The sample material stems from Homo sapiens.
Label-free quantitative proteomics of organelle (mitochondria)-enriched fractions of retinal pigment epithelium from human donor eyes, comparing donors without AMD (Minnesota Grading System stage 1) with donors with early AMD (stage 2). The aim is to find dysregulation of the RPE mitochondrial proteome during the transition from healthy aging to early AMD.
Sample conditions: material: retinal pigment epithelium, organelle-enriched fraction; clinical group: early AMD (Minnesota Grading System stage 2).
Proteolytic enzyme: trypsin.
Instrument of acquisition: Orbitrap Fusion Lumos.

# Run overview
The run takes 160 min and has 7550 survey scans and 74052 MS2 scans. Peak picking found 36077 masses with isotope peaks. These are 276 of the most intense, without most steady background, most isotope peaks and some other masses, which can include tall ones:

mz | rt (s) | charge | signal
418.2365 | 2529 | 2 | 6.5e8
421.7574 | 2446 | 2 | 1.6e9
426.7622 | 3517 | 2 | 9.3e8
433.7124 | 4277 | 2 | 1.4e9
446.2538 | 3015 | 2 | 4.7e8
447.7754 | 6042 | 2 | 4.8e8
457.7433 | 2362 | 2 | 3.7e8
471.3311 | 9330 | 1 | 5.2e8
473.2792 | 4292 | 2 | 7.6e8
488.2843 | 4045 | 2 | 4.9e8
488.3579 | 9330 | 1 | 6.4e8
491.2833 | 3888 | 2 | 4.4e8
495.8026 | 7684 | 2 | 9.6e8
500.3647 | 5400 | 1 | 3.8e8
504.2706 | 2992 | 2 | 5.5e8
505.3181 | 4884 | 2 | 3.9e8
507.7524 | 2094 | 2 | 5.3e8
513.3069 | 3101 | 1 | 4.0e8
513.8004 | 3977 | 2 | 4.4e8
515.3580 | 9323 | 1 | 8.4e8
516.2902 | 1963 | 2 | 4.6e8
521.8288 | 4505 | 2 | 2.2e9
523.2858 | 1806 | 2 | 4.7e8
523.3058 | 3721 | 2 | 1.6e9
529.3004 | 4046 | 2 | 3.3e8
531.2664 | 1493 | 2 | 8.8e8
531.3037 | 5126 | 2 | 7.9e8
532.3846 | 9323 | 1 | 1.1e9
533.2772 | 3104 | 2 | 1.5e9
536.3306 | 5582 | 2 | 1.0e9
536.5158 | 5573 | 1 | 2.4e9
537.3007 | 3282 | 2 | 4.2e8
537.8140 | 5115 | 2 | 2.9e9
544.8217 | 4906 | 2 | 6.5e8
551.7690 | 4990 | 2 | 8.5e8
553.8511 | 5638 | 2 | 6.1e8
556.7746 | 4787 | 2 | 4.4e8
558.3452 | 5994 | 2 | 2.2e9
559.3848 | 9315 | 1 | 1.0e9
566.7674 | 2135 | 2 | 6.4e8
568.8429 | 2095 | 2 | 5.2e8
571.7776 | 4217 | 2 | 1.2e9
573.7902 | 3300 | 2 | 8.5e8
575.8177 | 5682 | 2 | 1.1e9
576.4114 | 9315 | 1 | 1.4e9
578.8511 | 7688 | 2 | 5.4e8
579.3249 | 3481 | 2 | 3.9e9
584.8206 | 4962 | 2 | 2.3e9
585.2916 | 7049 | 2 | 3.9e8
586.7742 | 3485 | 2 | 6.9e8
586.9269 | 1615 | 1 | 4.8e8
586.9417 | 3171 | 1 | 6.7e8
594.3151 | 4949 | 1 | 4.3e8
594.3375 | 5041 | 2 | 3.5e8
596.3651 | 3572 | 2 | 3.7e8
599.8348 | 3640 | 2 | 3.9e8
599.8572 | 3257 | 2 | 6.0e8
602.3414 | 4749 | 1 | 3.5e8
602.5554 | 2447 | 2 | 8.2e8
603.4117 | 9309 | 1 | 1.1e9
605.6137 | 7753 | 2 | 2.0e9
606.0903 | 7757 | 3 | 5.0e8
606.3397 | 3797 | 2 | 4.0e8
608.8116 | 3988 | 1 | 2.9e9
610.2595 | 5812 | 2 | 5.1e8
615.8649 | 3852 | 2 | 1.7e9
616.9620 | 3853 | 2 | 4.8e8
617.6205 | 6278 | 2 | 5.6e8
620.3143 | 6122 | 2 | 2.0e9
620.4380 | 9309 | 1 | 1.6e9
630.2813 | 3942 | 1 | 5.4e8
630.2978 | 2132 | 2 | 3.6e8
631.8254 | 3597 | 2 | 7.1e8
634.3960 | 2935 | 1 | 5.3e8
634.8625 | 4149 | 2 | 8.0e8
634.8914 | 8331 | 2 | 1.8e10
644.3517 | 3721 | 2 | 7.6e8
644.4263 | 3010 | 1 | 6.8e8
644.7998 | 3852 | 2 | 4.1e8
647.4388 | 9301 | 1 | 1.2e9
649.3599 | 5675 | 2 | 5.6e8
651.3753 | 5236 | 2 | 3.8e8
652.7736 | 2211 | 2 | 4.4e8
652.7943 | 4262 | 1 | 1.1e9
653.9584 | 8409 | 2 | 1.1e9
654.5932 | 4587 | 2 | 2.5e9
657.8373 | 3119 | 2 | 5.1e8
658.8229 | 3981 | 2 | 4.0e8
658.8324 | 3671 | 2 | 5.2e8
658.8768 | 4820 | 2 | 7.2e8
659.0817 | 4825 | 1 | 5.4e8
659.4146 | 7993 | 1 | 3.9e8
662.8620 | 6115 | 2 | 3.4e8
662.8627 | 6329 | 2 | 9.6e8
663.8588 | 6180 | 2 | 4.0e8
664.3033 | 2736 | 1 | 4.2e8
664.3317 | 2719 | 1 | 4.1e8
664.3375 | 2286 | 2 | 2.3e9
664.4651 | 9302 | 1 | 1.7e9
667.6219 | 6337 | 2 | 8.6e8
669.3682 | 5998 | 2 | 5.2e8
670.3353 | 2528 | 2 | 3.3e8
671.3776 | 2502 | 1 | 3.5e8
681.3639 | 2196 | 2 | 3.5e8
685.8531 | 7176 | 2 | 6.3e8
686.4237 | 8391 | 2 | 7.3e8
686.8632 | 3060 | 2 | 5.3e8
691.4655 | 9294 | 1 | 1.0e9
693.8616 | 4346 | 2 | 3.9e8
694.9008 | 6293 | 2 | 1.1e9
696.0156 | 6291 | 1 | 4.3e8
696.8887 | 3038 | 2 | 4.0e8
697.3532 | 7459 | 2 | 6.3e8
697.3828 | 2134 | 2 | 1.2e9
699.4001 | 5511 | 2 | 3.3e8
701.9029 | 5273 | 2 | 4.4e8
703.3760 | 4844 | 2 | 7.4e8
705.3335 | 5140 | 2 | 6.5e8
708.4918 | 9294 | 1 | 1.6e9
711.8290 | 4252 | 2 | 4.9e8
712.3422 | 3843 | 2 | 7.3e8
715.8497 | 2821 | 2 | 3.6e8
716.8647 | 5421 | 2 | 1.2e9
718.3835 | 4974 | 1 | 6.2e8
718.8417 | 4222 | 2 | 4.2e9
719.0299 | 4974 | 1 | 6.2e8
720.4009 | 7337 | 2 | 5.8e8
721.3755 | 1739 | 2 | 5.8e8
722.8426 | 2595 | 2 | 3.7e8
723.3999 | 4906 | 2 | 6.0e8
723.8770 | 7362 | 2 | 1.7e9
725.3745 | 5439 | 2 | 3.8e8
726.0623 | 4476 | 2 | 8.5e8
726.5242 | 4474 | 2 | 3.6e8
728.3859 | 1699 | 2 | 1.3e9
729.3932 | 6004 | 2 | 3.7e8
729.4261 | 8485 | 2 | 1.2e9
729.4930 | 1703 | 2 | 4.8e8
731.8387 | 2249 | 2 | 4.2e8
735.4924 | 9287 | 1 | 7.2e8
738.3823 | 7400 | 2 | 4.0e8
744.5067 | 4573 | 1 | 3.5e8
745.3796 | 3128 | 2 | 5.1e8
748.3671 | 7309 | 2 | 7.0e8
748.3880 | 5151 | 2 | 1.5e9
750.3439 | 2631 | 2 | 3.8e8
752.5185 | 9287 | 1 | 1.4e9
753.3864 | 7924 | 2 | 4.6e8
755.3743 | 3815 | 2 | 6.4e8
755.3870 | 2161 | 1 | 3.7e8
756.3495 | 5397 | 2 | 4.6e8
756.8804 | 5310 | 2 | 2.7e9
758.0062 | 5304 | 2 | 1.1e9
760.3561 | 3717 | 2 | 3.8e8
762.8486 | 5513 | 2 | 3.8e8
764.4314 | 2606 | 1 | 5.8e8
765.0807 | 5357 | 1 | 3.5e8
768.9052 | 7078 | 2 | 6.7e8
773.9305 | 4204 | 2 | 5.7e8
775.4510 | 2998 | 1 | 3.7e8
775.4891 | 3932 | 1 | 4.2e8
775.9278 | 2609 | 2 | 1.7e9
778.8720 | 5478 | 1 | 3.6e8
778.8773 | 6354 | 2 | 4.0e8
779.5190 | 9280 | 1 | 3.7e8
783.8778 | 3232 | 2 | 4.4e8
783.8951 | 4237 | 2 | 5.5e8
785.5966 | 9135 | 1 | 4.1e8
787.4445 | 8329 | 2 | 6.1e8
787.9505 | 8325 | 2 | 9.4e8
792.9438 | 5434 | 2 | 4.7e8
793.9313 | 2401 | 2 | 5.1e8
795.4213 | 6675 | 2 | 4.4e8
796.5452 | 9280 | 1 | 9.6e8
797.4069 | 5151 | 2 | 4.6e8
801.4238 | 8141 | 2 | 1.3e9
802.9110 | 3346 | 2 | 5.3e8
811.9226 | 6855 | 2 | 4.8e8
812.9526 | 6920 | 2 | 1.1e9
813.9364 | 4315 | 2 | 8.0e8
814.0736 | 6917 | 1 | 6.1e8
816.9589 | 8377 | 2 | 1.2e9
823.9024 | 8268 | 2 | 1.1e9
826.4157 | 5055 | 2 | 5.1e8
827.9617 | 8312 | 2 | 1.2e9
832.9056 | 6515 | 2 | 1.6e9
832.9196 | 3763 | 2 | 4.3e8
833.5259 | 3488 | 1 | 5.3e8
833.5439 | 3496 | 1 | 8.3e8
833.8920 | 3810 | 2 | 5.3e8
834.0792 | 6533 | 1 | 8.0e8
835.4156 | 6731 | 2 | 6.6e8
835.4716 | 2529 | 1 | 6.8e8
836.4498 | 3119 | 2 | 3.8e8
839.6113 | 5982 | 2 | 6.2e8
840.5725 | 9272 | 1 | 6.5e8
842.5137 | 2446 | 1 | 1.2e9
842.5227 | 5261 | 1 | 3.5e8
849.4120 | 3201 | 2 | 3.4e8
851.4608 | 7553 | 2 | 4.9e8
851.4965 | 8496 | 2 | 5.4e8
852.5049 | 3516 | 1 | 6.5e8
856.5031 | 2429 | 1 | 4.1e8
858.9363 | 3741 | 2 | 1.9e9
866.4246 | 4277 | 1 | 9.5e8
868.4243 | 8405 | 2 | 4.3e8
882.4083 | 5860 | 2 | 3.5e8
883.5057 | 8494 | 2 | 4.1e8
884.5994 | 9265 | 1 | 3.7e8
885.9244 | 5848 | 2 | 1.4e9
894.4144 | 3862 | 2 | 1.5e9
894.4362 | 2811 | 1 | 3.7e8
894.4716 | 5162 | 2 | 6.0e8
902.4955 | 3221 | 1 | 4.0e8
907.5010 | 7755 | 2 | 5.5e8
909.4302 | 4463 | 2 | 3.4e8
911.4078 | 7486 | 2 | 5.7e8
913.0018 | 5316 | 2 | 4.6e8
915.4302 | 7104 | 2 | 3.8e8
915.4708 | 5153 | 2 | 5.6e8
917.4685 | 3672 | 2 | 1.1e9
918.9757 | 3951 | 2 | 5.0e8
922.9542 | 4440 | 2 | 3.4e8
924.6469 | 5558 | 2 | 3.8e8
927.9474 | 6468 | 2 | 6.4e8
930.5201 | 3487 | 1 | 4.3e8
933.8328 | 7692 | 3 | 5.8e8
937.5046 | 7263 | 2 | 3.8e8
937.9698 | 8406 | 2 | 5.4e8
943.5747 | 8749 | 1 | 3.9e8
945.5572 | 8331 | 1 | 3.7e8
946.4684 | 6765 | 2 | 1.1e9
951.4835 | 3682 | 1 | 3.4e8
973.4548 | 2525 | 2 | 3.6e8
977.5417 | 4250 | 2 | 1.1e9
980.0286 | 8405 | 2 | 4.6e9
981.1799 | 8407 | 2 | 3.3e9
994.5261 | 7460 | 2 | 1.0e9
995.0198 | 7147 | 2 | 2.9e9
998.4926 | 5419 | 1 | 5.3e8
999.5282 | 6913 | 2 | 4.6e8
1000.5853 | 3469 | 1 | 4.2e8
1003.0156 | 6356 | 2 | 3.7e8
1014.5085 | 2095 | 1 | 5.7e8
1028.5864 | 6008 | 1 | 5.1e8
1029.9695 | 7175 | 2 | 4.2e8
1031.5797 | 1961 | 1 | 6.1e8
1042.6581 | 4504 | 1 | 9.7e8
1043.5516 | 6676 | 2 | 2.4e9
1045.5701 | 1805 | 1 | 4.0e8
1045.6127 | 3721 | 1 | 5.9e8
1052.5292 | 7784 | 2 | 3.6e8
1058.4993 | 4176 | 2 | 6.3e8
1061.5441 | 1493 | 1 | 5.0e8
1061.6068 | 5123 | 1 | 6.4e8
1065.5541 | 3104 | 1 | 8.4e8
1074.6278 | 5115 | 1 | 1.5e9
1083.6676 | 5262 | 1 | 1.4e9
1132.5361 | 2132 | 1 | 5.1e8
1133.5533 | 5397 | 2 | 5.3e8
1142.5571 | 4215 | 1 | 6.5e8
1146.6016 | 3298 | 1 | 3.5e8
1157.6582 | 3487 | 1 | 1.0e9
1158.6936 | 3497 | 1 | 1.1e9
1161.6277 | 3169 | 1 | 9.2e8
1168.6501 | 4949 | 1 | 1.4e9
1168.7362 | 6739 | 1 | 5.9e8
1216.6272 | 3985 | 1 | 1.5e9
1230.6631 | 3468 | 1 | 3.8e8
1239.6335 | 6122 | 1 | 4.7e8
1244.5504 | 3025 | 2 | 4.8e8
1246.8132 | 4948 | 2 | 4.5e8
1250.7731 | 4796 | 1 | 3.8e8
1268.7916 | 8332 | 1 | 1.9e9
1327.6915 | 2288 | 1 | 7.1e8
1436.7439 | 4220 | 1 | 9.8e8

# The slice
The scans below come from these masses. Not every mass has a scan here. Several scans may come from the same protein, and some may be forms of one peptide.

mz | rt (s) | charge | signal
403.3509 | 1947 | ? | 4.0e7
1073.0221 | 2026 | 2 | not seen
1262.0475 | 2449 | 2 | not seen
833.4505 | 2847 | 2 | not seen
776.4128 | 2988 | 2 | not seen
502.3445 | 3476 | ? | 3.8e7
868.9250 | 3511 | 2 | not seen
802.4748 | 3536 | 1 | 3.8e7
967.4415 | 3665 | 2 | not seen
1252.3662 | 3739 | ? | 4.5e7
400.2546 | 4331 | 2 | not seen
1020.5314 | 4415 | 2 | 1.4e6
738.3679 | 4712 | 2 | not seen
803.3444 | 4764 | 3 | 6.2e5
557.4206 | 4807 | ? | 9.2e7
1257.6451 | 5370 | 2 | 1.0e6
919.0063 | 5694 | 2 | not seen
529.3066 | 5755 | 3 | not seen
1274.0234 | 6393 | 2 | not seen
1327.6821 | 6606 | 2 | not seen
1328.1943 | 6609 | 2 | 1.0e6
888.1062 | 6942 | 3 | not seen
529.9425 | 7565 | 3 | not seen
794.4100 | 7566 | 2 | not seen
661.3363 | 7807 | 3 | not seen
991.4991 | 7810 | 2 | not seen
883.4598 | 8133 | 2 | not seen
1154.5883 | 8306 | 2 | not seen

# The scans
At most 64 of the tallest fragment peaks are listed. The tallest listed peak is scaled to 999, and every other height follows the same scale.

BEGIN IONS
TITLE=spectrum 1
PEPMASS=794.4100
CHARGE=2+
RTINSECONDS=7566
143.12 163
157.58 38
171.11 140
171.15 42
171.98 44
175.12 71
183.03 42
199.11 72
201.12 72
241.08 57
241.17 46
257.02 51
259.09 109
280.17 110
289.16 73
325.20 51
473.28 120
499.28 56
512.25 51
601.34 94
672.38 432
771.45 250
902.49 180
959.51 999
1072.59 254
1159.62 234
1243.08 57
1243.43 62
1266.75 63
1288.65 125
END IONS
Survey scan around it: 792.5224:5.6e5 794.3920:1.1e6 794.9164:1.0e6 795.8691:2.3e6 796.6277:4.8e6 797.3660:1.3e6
First choice: GLEESLGMVAQALNR, probability 99%
What each peak is: y_9 959.51 | y_6 672.38 | y_10 1072.59 | y_7 771.45 | y_11 1159.62 | y_8 902.49 | a_2 143.12 | b_2 171.11 | y_12 1288.65 | y_4 473.28 | int EE 259.09 | y_5 601.34 | y_2 289.16 | int SL 201.12 | y_1 175.12 | int EE-H2O 241.08

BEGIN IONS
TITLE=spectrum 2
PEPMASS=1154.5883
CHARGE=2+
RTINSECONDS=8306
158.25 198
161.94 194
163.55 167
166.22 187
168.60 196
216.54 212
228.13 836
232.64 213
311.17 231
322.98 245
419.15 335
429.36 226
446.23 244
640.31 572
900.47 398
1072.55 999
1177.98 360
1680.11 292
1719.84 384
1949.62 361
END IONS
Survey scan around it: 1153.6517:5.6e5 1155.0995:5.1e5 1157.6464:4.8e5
First choice: LNITFYENQITAFLGHNGAGK, probability 90%
What each peak is: y_11 1072.55 | b_2 228.13 | y_7 640.31 | y_9 900.47 | y_16 1719.84 | y_5 446.23

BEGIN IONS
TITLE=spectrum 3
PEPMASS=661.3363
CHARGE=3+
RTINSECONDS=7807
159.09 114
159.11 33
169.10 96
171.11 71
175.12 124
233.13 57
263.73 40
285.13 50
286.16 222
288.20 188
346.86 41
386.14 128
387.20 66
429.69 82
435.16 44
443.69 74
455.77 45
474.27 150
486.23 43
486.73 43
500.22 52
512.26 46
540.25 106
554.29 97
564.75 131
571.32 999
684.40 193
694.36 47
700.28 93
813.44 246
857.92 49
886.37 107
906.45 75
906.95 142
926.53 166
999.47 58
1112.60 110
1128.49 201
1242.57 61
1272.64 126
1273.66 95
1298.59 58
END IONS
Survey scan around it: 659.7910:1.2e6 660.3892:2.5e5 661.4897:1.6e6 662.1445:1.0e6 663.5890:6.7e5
First choice: GLPASFHC(cam)WLELPGELR, probability 99%
What each peak is: y_5 571.32 | y_7 813.44 | y_5++ 286.16 | y_6 684.40 | y_2 288.20 | y_8 926.53 | y_4 474.27 | y_15++ iso1 906.95 | y_10 1272.64 | y_1 175.12 | imm. W 159.09 | y_9 1112.60 | int PASFH 540.25 | y_5-NH3 554.29 | int PA 169.10 | int PASFHC(cam) 700.28 | y_15++ 906.45 | b_2 171.11 | b_11 1298.59 | y_14++ 857.92

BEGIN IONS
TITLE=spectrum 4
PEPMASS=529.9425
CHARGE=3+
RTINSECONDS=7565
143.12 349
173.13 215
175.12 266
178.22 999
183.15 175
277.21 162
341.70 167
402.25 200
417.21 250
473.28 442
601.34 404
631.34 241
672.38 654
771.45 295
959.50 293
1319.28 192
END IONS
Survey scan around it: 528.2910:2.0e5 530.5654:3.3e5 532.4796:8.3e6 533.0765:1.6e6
The same neutral mass as scan 1, in a different charge state and at about the same time. The peaks in common include scan 1's y_1, y_4, y_5, y_6, y_7 and y_9.
First choice: GLEESLGMVAQALNR, probability 99%
What each peak is: y_6 672.38 | y_4 473.28 | y_5 601.34 | a_2 143.12 | y_7 771.45 | y_9 959.50 | y_1 175.12 | y_3 402.25

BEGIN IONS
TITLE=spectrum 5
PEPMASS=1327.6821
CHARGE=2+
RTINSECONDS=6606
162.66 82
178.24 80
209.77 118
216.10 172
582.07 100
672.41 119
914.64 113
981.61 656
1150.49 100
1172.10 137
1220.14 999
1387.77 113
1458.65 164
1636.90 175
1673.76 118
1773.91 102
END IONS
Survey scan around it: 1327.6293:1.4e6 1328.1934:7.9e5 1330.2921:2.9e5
First choice: SQPPGISSQHFTYQDPVLLSLSPR, probability 60%
What each peak is: y_22++ 1220.14 | y_9 981.61 | b_2 216.10 | y_6 672.41 | b_15 1673.76 | y_12 1387.77

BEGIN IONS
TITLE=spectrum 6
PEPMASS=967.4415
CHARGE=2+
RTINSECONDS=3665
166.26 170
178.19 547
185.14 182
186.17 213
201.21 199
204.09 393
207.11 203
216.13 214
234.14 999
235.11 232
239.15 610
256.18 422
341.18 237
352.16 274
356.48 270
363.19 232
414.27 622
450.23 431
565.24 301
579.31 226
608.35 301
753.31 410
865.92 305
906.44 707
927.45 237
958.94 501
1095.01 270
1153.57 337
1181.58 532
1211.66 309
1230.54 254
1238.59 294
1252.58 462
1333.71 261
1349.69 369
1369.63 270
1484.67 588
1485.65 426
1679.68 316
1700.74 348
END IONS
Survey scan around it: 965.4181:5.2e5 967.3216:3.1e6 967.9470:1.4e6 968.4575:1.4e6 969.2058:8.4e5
First choice: VRPYFNEFQGMDSESK, probability 99%
What each peak is: y_2 234.14 | b_7 906.44 | b_2-NH3 239.15 | b_12 1484.67 | b_9 1181.58 | prec-NH3++ 958.94 | y_4 450.23 | b_2 256.18 | y_7 753.31 | b_14 1700.74 | a_9 1153.57 | y_5 565.24 | b_10 1238.59 | b_11 1369.63 | y_3 363.19 | y_2-H2O 216.13

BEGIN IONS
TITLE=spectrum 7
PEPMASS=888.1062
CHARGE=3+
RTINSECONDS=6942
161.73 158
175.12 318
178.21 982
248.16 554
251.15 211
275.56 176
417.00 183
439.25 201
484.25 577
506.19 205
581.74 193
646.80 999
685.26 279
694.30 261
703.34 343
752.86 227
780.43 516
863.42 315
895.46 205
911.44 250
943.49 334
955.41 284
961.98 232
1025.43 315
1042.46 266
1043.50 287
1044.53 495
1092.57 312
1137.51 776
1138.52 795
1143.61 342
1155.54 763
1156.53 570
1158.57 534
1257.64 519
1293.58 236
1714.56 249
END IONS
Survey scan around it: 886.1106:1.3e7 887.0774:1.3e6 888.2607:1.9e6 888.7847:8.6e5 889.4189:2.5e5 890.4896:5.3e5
First choice: (pyro)-QVMNTHFNSLHIVNTYGAFGSITK, probability 90%
What each peak is: b_11++ 646.80 | b_10-NH3 1138.52 | b_10-H2O 1137.51 | b_10 1155.54 | y_2 248.16 | y_11 1158.57 | y_12 1257.64 | y_8 780.43 | y_10 1044.53 | b_12++ 703.34 | y_9 943.49 | b_9-NH3 1025.43 | b_8 955.41 | b_9 1042.46 | b_6 694.30 | b_13++ 752.86 | int LH 251.15

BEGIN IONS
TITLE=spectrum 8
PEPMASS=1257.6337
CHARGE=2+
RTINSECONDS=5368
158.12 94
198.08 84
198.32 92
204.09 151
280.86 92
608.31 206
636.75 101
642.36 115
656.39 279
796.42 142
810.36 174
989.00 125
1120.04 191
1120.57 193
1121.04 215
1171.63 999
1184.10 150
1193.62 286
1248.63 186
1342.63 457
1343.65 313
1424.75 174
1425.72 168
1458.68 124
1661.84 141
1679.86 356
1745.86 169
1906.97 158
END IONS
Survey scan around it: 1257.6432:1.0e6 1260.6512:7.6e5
First choice: GRESVLIISTDPAHNISDAFDQK at M+1, probability 90%
What each peak is: b_11 1171.63 | y_12 1342.63 | y_5 608.31 | b_21++ 1120.04 | prec-NH3++ 1248.63 | y_7 810.36 | b_22++ 1184.10 | b_19++ 989.00 | b_6 642.36

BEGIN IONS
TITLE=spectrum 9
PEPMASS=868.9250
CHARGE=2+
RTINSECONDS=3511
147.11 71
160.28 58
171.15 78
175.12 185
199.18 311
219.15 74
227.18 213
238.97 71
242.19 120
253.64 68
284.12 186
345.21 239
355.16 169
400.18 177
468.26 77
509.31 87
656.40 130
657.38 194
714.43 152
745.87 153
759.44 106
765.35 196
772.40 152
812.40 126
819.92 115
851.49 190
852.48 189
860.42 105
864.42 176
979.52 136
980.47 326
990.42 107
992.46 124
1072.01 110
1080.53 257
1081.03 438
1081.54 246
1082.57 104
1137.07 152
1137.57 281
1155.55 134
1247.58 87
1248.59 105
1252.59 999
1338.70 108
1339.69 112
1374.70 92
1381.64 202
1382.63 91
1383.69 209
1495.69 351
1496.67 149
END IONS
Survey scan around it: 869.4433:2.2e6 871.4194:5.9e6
First choice: IKNEPYQVVEC(cam)AMR, probability 99%
What each peak is: y_10 1252.59 | y_12 1495.69 | y_11 1381.64 | y_6 765.35 | y_1 175.12 | y_7 864.42 | y_9 1155.55 | y_13++ 812.40 | y_8 992.46 | b_2 242.19 | prec-NH3++ 860.42 | b_4-NH3 468.26

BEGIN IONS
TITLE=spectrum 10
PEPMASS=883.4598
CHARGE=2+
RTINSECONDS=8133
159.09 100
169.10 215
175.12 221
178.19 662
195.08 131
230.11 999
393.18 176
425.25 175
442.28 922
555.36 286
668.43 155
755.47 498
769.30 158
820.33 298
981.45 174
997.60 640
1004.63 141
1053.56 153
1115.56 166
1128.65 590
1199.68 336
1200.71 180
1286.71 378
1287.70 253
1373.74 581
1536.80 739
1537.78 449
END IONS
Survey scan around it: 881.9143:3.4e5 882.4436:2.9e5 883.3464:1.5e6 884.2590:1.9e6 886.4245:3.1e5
First choice: TQYSSAMLESLLPGIR, probability 99%
What each peak is: b_2 230.11 | y_4 442.28 | y_14 1536.80 | y_9 997.60 | y_10 1128.65 | y_13 1373.74 | y_7 755.47 | y_12 1286.71 | y_11 1199.68 | y_5 555.36 | y_1 175.12 | b_3 393.18 | y_4-NH3 425.25 | y_6 668.43

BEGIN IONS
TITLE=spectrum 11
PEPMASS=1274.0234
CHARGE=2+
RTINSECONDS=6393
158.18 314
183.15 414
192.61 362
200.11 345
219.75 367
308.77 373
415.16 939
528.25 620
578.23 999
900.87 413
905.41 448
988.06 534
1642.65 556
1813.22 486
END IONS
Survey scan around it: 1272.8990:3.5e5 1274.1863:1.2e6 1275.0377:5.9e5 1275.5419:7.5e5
First choice: LPGMEYVDGDFQC(cam)HTFDSSNVE, probability 60%
What each peak is: int PGMEY 578.23 | int PGME 415.16 | b_5 528.25 | y_14 1642.65 | b_8 905.41 | a_2 183.15

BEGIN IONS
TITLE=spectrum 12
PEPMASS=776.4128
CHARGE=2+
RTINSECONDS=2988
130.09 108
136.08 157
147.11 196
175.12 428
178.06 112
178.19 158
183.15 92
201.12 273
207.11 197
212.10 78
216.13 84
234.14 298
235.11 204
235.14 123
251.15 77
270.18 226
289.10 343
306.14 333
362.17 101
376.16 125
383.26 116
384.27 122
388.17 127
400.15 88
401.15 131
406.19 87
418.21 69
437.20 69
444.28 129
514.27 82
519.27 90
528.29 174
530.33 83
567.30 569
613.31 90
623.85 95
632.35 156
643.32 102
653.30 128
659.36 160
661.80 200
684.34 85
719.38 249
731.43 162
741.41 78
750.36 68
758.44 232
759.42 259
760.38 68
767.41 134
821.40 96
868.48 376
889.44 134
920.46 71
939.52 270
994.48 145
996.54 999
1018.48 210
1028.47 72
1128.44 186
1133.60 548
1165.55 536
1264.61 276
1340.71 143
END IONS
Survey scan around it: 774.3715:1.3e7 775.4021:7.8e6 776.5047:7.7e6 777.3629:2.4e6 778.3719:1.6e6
First choice: SFALHGAHVILAC(cam)R, probability 99%
What each peak is: y_9 996.54 | y_10++ 567.30 | y_10 1133.60 | y_1 175.12 | y_7 868.48 | b_3 306.14 | y_8 939.52 | b_2 235.11 | a_2 207.11 | y_6 731.43 | y_12++ 659.36 | y_5 632.35 | prec-H2O++ 767.41 | b_8 821.40 | y_11++ 623.85 | b_6 613.31 | y_4 519.27 | y_3 406.19 | b_7 684.34 | int LH 251.15 | b_9 920.46
Probable co-eluting peptide: C(cam)QVFEETQIGGER, 2+, precursor 776.85. Ions: b_2 289.10 | b_3 388.17 | y_8 889.44 | y_9 1018.48 | y_10 1165.55 | y_11 1264.61

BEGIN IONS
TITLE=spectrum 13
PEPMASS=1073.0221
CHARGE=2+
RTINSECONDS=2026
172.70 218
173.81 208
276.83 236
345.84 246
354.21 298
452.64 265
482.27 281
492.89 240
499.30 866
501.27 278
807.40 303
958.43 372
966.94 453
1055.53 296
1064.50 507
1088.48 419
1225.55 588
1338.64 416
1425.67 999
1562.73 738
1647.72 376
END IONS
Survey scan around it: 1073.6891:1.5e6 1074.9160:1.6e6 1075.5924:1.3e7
First choice: LVNQQHSLHC(cam)QWDQPVR, probability 90%
What each peak is: y_11 1425.67 | y_4 499.30 | y_12 1562.73 | y_9 1225.55 | prec-NH3++ 1064.50 | y_15++ 966.94 | y_8 1088.48 | y_10 1338.64 | y_15-NH3++ 958.43 | b_7 807.40 | y_3-NH3 354.21 | y_4-NH3 482.27

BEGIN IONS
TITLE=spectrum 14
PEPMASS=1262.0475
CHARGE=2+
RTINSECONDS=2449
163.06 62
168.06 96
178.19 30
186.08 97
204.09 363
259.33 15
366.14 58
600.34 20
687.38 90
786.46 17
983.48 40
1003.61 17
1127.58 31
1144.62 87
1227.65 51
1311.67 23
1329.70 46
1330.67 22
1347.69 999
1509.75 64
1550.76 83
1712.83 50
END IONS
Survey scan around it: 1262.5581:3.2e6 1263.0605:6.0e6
First choice: IM(ox)N(HexNAc2Hex5Fuc1)VSGGPITR, probability 90%
What each peak is: ox HexNAc 204.09 | ox HexNAc-H2O 186.08 | ox HexNAc-2H2O 168.06 | y_7 687.38 | Y1+Fuc 1509.75 | ox HexHexNAc 366.14 | Y2+Fuc 1712.83 | y_6 600.34

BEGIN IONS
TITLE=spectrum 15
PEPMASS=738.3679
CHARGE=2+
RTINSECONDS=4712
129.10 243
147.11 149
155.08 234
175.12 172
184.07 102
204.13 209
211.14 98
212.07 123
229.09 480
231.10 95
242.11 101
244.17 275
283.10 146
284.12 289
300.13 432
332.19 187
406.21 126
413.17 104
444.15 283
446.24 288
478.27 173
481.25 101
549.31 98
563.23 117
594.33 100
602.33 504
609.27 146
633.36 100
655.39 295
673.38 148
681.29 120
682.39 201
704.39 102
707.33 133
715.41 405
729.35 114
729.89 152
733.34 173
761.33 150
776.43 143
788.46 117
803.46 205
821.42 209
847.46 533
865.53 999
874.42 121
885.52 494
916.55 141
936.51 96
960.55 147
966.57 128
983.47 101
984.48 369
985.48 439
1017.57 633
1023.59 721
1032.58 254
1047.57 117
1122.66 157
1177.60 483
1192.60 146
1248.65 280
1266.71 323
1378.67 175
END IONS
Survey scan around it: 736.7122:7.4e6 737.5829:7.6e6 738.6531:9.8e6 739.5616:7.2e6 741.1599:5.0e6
First choice: PGEC(cam)FGLLGVNGAGK, probability 99%
What each peak is: y_7 602.33 | y_10 885.52 | int NGAG 300.13 | y_8 715.41 | b_3 284.12 | y_5 446.24 | b_4 444.15 | y_11 1032.58 | y_1-H2O 129.10 | b_2 155.08 | y_2 204.13 | y_4 332.19 | y_14 1378.67 | a_7 733.34 | b_7 761.33 | y_1 147.11 | y_12 1192.60 | b_8 874.42

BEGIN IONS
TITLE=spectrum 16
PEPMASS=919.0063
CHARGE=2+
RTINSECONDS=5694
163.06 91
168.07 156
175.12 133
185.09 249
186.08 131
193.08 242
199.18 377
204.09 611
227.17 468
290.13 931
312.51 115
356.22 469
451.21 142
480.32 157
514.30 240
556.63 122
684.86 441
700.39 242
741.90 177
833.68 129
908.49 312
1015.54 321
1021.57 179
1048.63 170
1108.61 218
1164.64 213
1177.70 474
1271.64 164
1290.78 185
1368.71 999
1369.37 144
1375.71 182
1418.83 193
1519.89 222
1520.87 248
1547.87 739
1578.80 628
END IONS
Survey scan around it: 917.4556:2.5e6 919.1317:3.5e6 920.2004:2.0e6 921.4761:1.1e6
First choice: ILELPYSIHAFQHLR, probability 99%
What each peak is: y_11 1368.71 | b_3 356.22 | b_2 227.17 | y_11++ 684.86 | a_2 199.18 | y_7 908.49 | y_5 700.39 | y_9 1108.61 | y_8 1021.57 | y_10 1271.64 | y_1 175.12

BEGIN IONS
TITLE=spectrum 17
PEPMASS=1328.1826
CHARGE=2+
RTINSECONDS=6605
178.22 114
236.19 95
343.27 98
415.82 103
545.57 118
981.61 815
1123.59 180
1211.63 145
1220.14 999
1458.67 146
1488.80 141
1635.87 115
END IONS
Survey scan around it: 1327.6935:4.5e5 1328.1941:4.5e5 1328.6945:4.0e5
First choice: SQPPGISSQHFTYQDPVLLSLSPR at M+1, probability 60%
What each peak is: y_22++ 1220.14 | y_9 981.61 | y_22-NH3++ 1211.63 | y_13 1488.80 | y_14 1635.87

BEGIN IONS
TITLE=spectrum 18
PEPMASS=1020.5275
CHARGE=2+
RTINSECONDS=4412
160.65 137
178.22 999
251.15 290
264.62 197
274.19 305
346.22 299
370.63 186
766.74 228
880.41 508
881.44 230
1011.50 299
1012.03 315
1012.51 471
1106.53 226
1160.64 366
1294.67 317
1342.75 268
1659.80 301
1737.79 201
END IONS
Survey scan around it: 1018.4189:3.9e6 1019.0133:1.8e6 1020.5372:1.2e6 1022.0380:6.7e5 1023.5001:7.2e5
First choice: HLLPLTDRVDSFNEEVR, probability 60%
What each peak is: y_7 880.41 | b_10 1160.64 | prec-NH3++ 1012.03 | y_2 274.19 | y_14-NH3 1659.80 | b_3-H2O 346.22 | b_2 251.15

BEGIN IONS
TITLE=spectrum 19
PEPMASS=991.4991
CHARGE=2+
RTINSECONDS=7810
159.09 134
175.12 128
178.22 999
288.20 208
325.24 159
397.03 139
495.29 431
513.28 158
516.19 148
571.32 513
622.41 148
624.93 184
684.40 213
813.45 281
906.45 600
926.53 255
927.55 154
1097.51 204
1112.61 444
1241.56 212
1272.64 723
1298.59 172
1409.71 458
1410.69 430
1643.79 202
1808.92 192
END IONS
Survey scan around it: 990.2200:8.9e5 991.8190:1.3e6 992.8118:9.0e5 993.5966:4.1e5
The same neutral mass as scan 3, at another charge and at about the same time. Shared peaks include scan 3's y_2, y_5, y_6, y_7, y_8, y_9, y_10 and y_15++.
First choice: GLPASFHC(cam)WLELPGELR, probability 99%
What each peak is: y_10 1272.64 | y_15++ 906.45 | y_5 571.32 | y_11 1409.71 | y_9 1112.61 | y_7 813.45 | y_8 926.53 | y_6 684.40 | y_2 288.20 | y_13 1643.79 | b_11 1298.59 | imm. W 159.09 | y_1 175.12

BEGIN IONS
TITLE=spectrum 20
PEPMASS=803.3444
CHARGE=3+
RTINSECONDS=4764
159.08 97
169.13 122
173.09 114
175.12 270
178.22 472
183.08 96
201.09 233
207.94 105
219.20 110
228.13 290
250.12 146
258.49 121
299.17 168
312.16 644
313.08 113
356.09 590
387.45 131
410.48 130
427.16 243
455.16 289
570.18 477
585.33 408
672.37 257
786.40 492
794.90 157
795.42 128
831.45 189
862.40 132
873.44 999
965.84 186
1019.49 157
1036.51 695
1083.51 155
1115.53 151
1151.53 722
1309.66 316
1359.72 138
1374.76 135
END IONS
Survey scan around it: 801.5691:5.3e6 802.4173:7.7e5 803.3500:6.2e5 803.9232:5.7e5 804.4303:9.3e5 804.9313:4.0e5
First choice: unknown

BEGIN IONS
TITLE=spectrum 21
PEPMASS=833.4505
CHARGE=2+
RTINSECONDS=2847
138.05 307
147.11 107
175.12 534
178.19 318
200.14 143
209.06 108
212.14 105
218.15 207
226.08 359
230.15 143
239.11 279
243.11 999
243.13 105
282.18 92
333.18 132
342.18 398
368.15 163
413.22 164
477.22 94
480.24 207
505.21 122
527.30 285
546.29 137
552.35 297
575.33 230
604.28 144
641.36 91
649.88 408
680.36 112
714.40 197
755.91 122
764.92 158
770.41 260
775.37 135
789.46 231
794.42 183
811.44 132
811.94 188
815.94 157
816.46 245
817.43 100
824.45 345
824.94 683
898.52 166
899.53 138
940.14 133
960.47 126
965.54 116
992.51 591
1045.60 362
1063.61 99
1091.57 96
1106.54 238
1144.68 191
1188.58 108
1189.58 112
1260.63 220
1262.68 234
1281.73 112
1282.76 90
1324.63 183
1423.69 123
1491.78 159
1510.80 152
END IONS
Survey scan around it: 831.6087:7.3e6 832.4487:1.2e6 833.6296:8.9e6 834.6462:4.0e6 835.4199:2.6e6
First choice: HTEHVFALRPVGFR, probability 99%
What each peak is: prec-NH3++ 824.94 | y_1 175.12 | y_11++ 649.88 | y_9-NH3 1045.60 | prec-H2O++ 824.45 | b_2 239.11 | y_5 575.33 | y_12++ 714.40 | y_10-NH3 1144.68 | y_8-NH3 898.52 | b_3 368.15 | b_13 1491.78 | y_13++ 764.92 | y_13-H2O 1510.80 | b_5 604.28 | b_9++ 546.29 | y_13-H2O++ 755.91 | b_4 505.21 | y_11-NH3 1281.73 | b_9 1091.57 | a_4 477.22 | y_11-NH3++ 641.36

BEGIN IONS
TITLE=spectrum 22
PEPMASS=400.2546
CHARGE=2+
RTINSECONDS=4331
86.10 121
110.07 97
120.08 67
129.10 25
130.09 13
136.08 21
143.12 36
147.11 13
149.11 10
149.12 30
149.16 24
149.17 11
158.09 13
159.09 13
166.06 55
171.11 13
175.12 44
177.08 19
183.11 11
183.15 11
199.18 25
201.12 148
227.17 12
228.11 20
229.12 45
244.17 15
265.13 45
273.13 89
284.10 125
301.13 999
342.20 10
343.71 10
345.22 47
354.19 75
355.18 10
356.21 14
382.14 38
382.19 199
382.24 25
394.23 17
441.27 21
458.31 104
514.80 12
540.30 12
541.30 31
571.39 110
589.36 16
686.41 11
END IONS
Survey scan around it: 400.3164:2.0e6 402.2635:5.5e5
First choice: DLLLVAR, probability 85%
What each peak is: a_2 201.12 | imm. L/I 86.10 | y_5 571.39 | y_4 458.31 | y_3 345.22 | b_2 229.12 | y_1 175.12 | y_1-NH3 158.09 | b_3 342.20

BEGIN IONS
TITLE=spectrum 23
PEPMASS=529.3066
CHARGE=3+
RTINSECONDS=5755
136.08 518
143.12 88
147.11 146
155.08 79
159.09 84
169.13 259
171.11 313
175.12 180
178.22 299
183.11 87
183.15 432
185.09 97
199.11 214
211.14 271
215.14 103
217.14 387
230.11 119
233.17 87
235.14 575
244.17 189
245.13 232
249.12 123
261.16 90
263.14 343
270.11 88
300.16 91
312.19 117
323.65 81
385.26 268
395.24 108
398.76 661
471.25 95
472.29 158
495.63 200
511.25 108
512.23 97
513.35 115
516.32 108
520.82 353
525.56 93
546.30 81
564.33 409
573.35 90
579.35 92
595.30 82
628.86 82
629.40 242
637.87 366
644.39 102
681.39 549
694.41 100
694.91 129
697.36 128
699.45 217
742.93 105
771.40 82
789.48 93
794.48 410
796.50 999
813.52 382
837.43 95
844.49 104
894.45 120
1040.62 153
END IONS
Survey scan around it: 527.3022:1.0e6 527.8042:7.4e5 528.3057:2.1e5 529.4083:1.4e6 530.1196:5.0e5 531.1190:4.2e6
First choice: TPIFSPFPSVKPLR, probability 99%
What each peak is: y_7 796.50 | y_7++ 398.76 | y_10++ 564.33 | y_11++ 637.87 | y_9++ 520.82 | a_2 171.11 | y_3 385.26 | y_6 699.45 | b_2 199.11 | y_13+++ 495.63 | y_1 175.12 | y_8++ 472.29 | y_9 1040.62 | y_12++ iso1 694.91 | b_3 312.19 | y_4 513.35 | y_13++ 742.93 | y_12++ 694.41 | y_11-H2O++ 628.86 | b_5 546.30

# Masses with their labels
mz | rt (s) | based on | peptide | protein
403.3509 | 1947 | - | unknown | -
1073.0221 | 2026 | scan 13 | LVNQQHSLHC(cam)QWDQPVR | TTC17
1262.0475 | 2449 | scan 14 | IM(ox)N(HexNAc2Hex5Fuc1)VSGGPITR | ABCA4
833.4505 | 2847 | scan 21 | HTEHVFALRPVGFR | ITGB5
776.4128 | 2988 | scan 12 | SFALHGAHVILAC(cam)R | WWOX
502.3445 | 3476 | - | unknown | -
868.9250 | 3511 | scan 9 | IKNEPYQVVEC(cam)AMR | TTC17
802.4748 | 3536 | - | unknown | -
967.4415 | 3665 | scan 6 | VRPYFNEFQGMDSESK | ROBO2
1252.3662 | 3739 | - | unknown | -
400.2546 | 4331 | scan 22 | DLLLVAR | PLXNB3
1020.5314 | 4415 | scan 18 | HLLPLTDRVDSFNEEVR (uncertain) | ITGB5, if the peptide is right
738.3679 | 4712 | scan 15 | PGEC(cam)FGLLGVNGAGK | ABCA4 (or a close relative)
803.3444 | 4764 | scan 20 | unknown | -
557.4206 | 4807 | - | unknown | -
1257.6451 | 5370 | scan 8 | GRESVLIISTDPAHNISDAFDQK at M+1 | GET3
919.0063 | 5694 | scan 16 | ILELPYSIHAFQHLR | TTC17
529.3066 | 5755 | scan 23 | TPIFSPFPSVKPLR | TBC1D30
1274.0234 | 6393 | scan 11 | LPGMEYVDGDFQC(cam)HTFDSSNVE (uncertain) | IGFBP5, if the peptide is right
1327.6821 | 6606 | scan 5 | SQPPGISSQHFTYQDPVLLSLSPR (uncertain) | PLXNB3, if the peptide is right
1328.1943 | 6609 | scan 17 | SQPPGISSQHFTYQDPVLLSLSPR at M+1 (uncertain) | PLXNB3, if the peptide is right
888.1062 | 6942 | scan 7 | (pyro)-QVMNTHFNSLHIVNTYGAFGSITK | LMF1
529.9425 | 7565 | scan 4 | GLEESLGMVAQALNR | OVCA2
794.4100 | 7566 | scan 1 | GLEESLGMVAQALNR | OVCA2
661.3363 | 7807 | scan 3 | GLPASFHC(cam)WLELPGELR | PLXNB3
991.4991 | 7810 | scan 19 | GLPASFHC(cam)WLELPGELR | PLXNB3
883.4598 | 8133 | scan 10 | TQYSSAMLESLLPGIR | NPEPPS
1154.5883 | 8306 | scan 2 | LNITFYENQITAFLGHNGAGK | ABCA4

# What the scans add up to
- Scans 2, 14 and 15: 3 peptides of Retinal-specific phospholipid-transporting ATPase ABCA4 (ABCA4, P78363). These scans cover residues 949-969, 1586-1596 and 1964-1978 of its 2273 residues. 1 of the peptides could also come from a close relative.
- Scans 3, 19 and 22: 2 peptides of Plexin-B3 (PLXNB3, Q9ULL4). These scans cover residues 184-190 and 713-729 of its 1909 residues. Scans 5 and 17 may belong here too.
- Scans 9, 13 and 16: 3 peptides of Tetratricopeptide repeat protein 17 (TTC17, Q96AE7). These scans cover residues 163-177, 238-251 and 414-430 of its 1141 residues.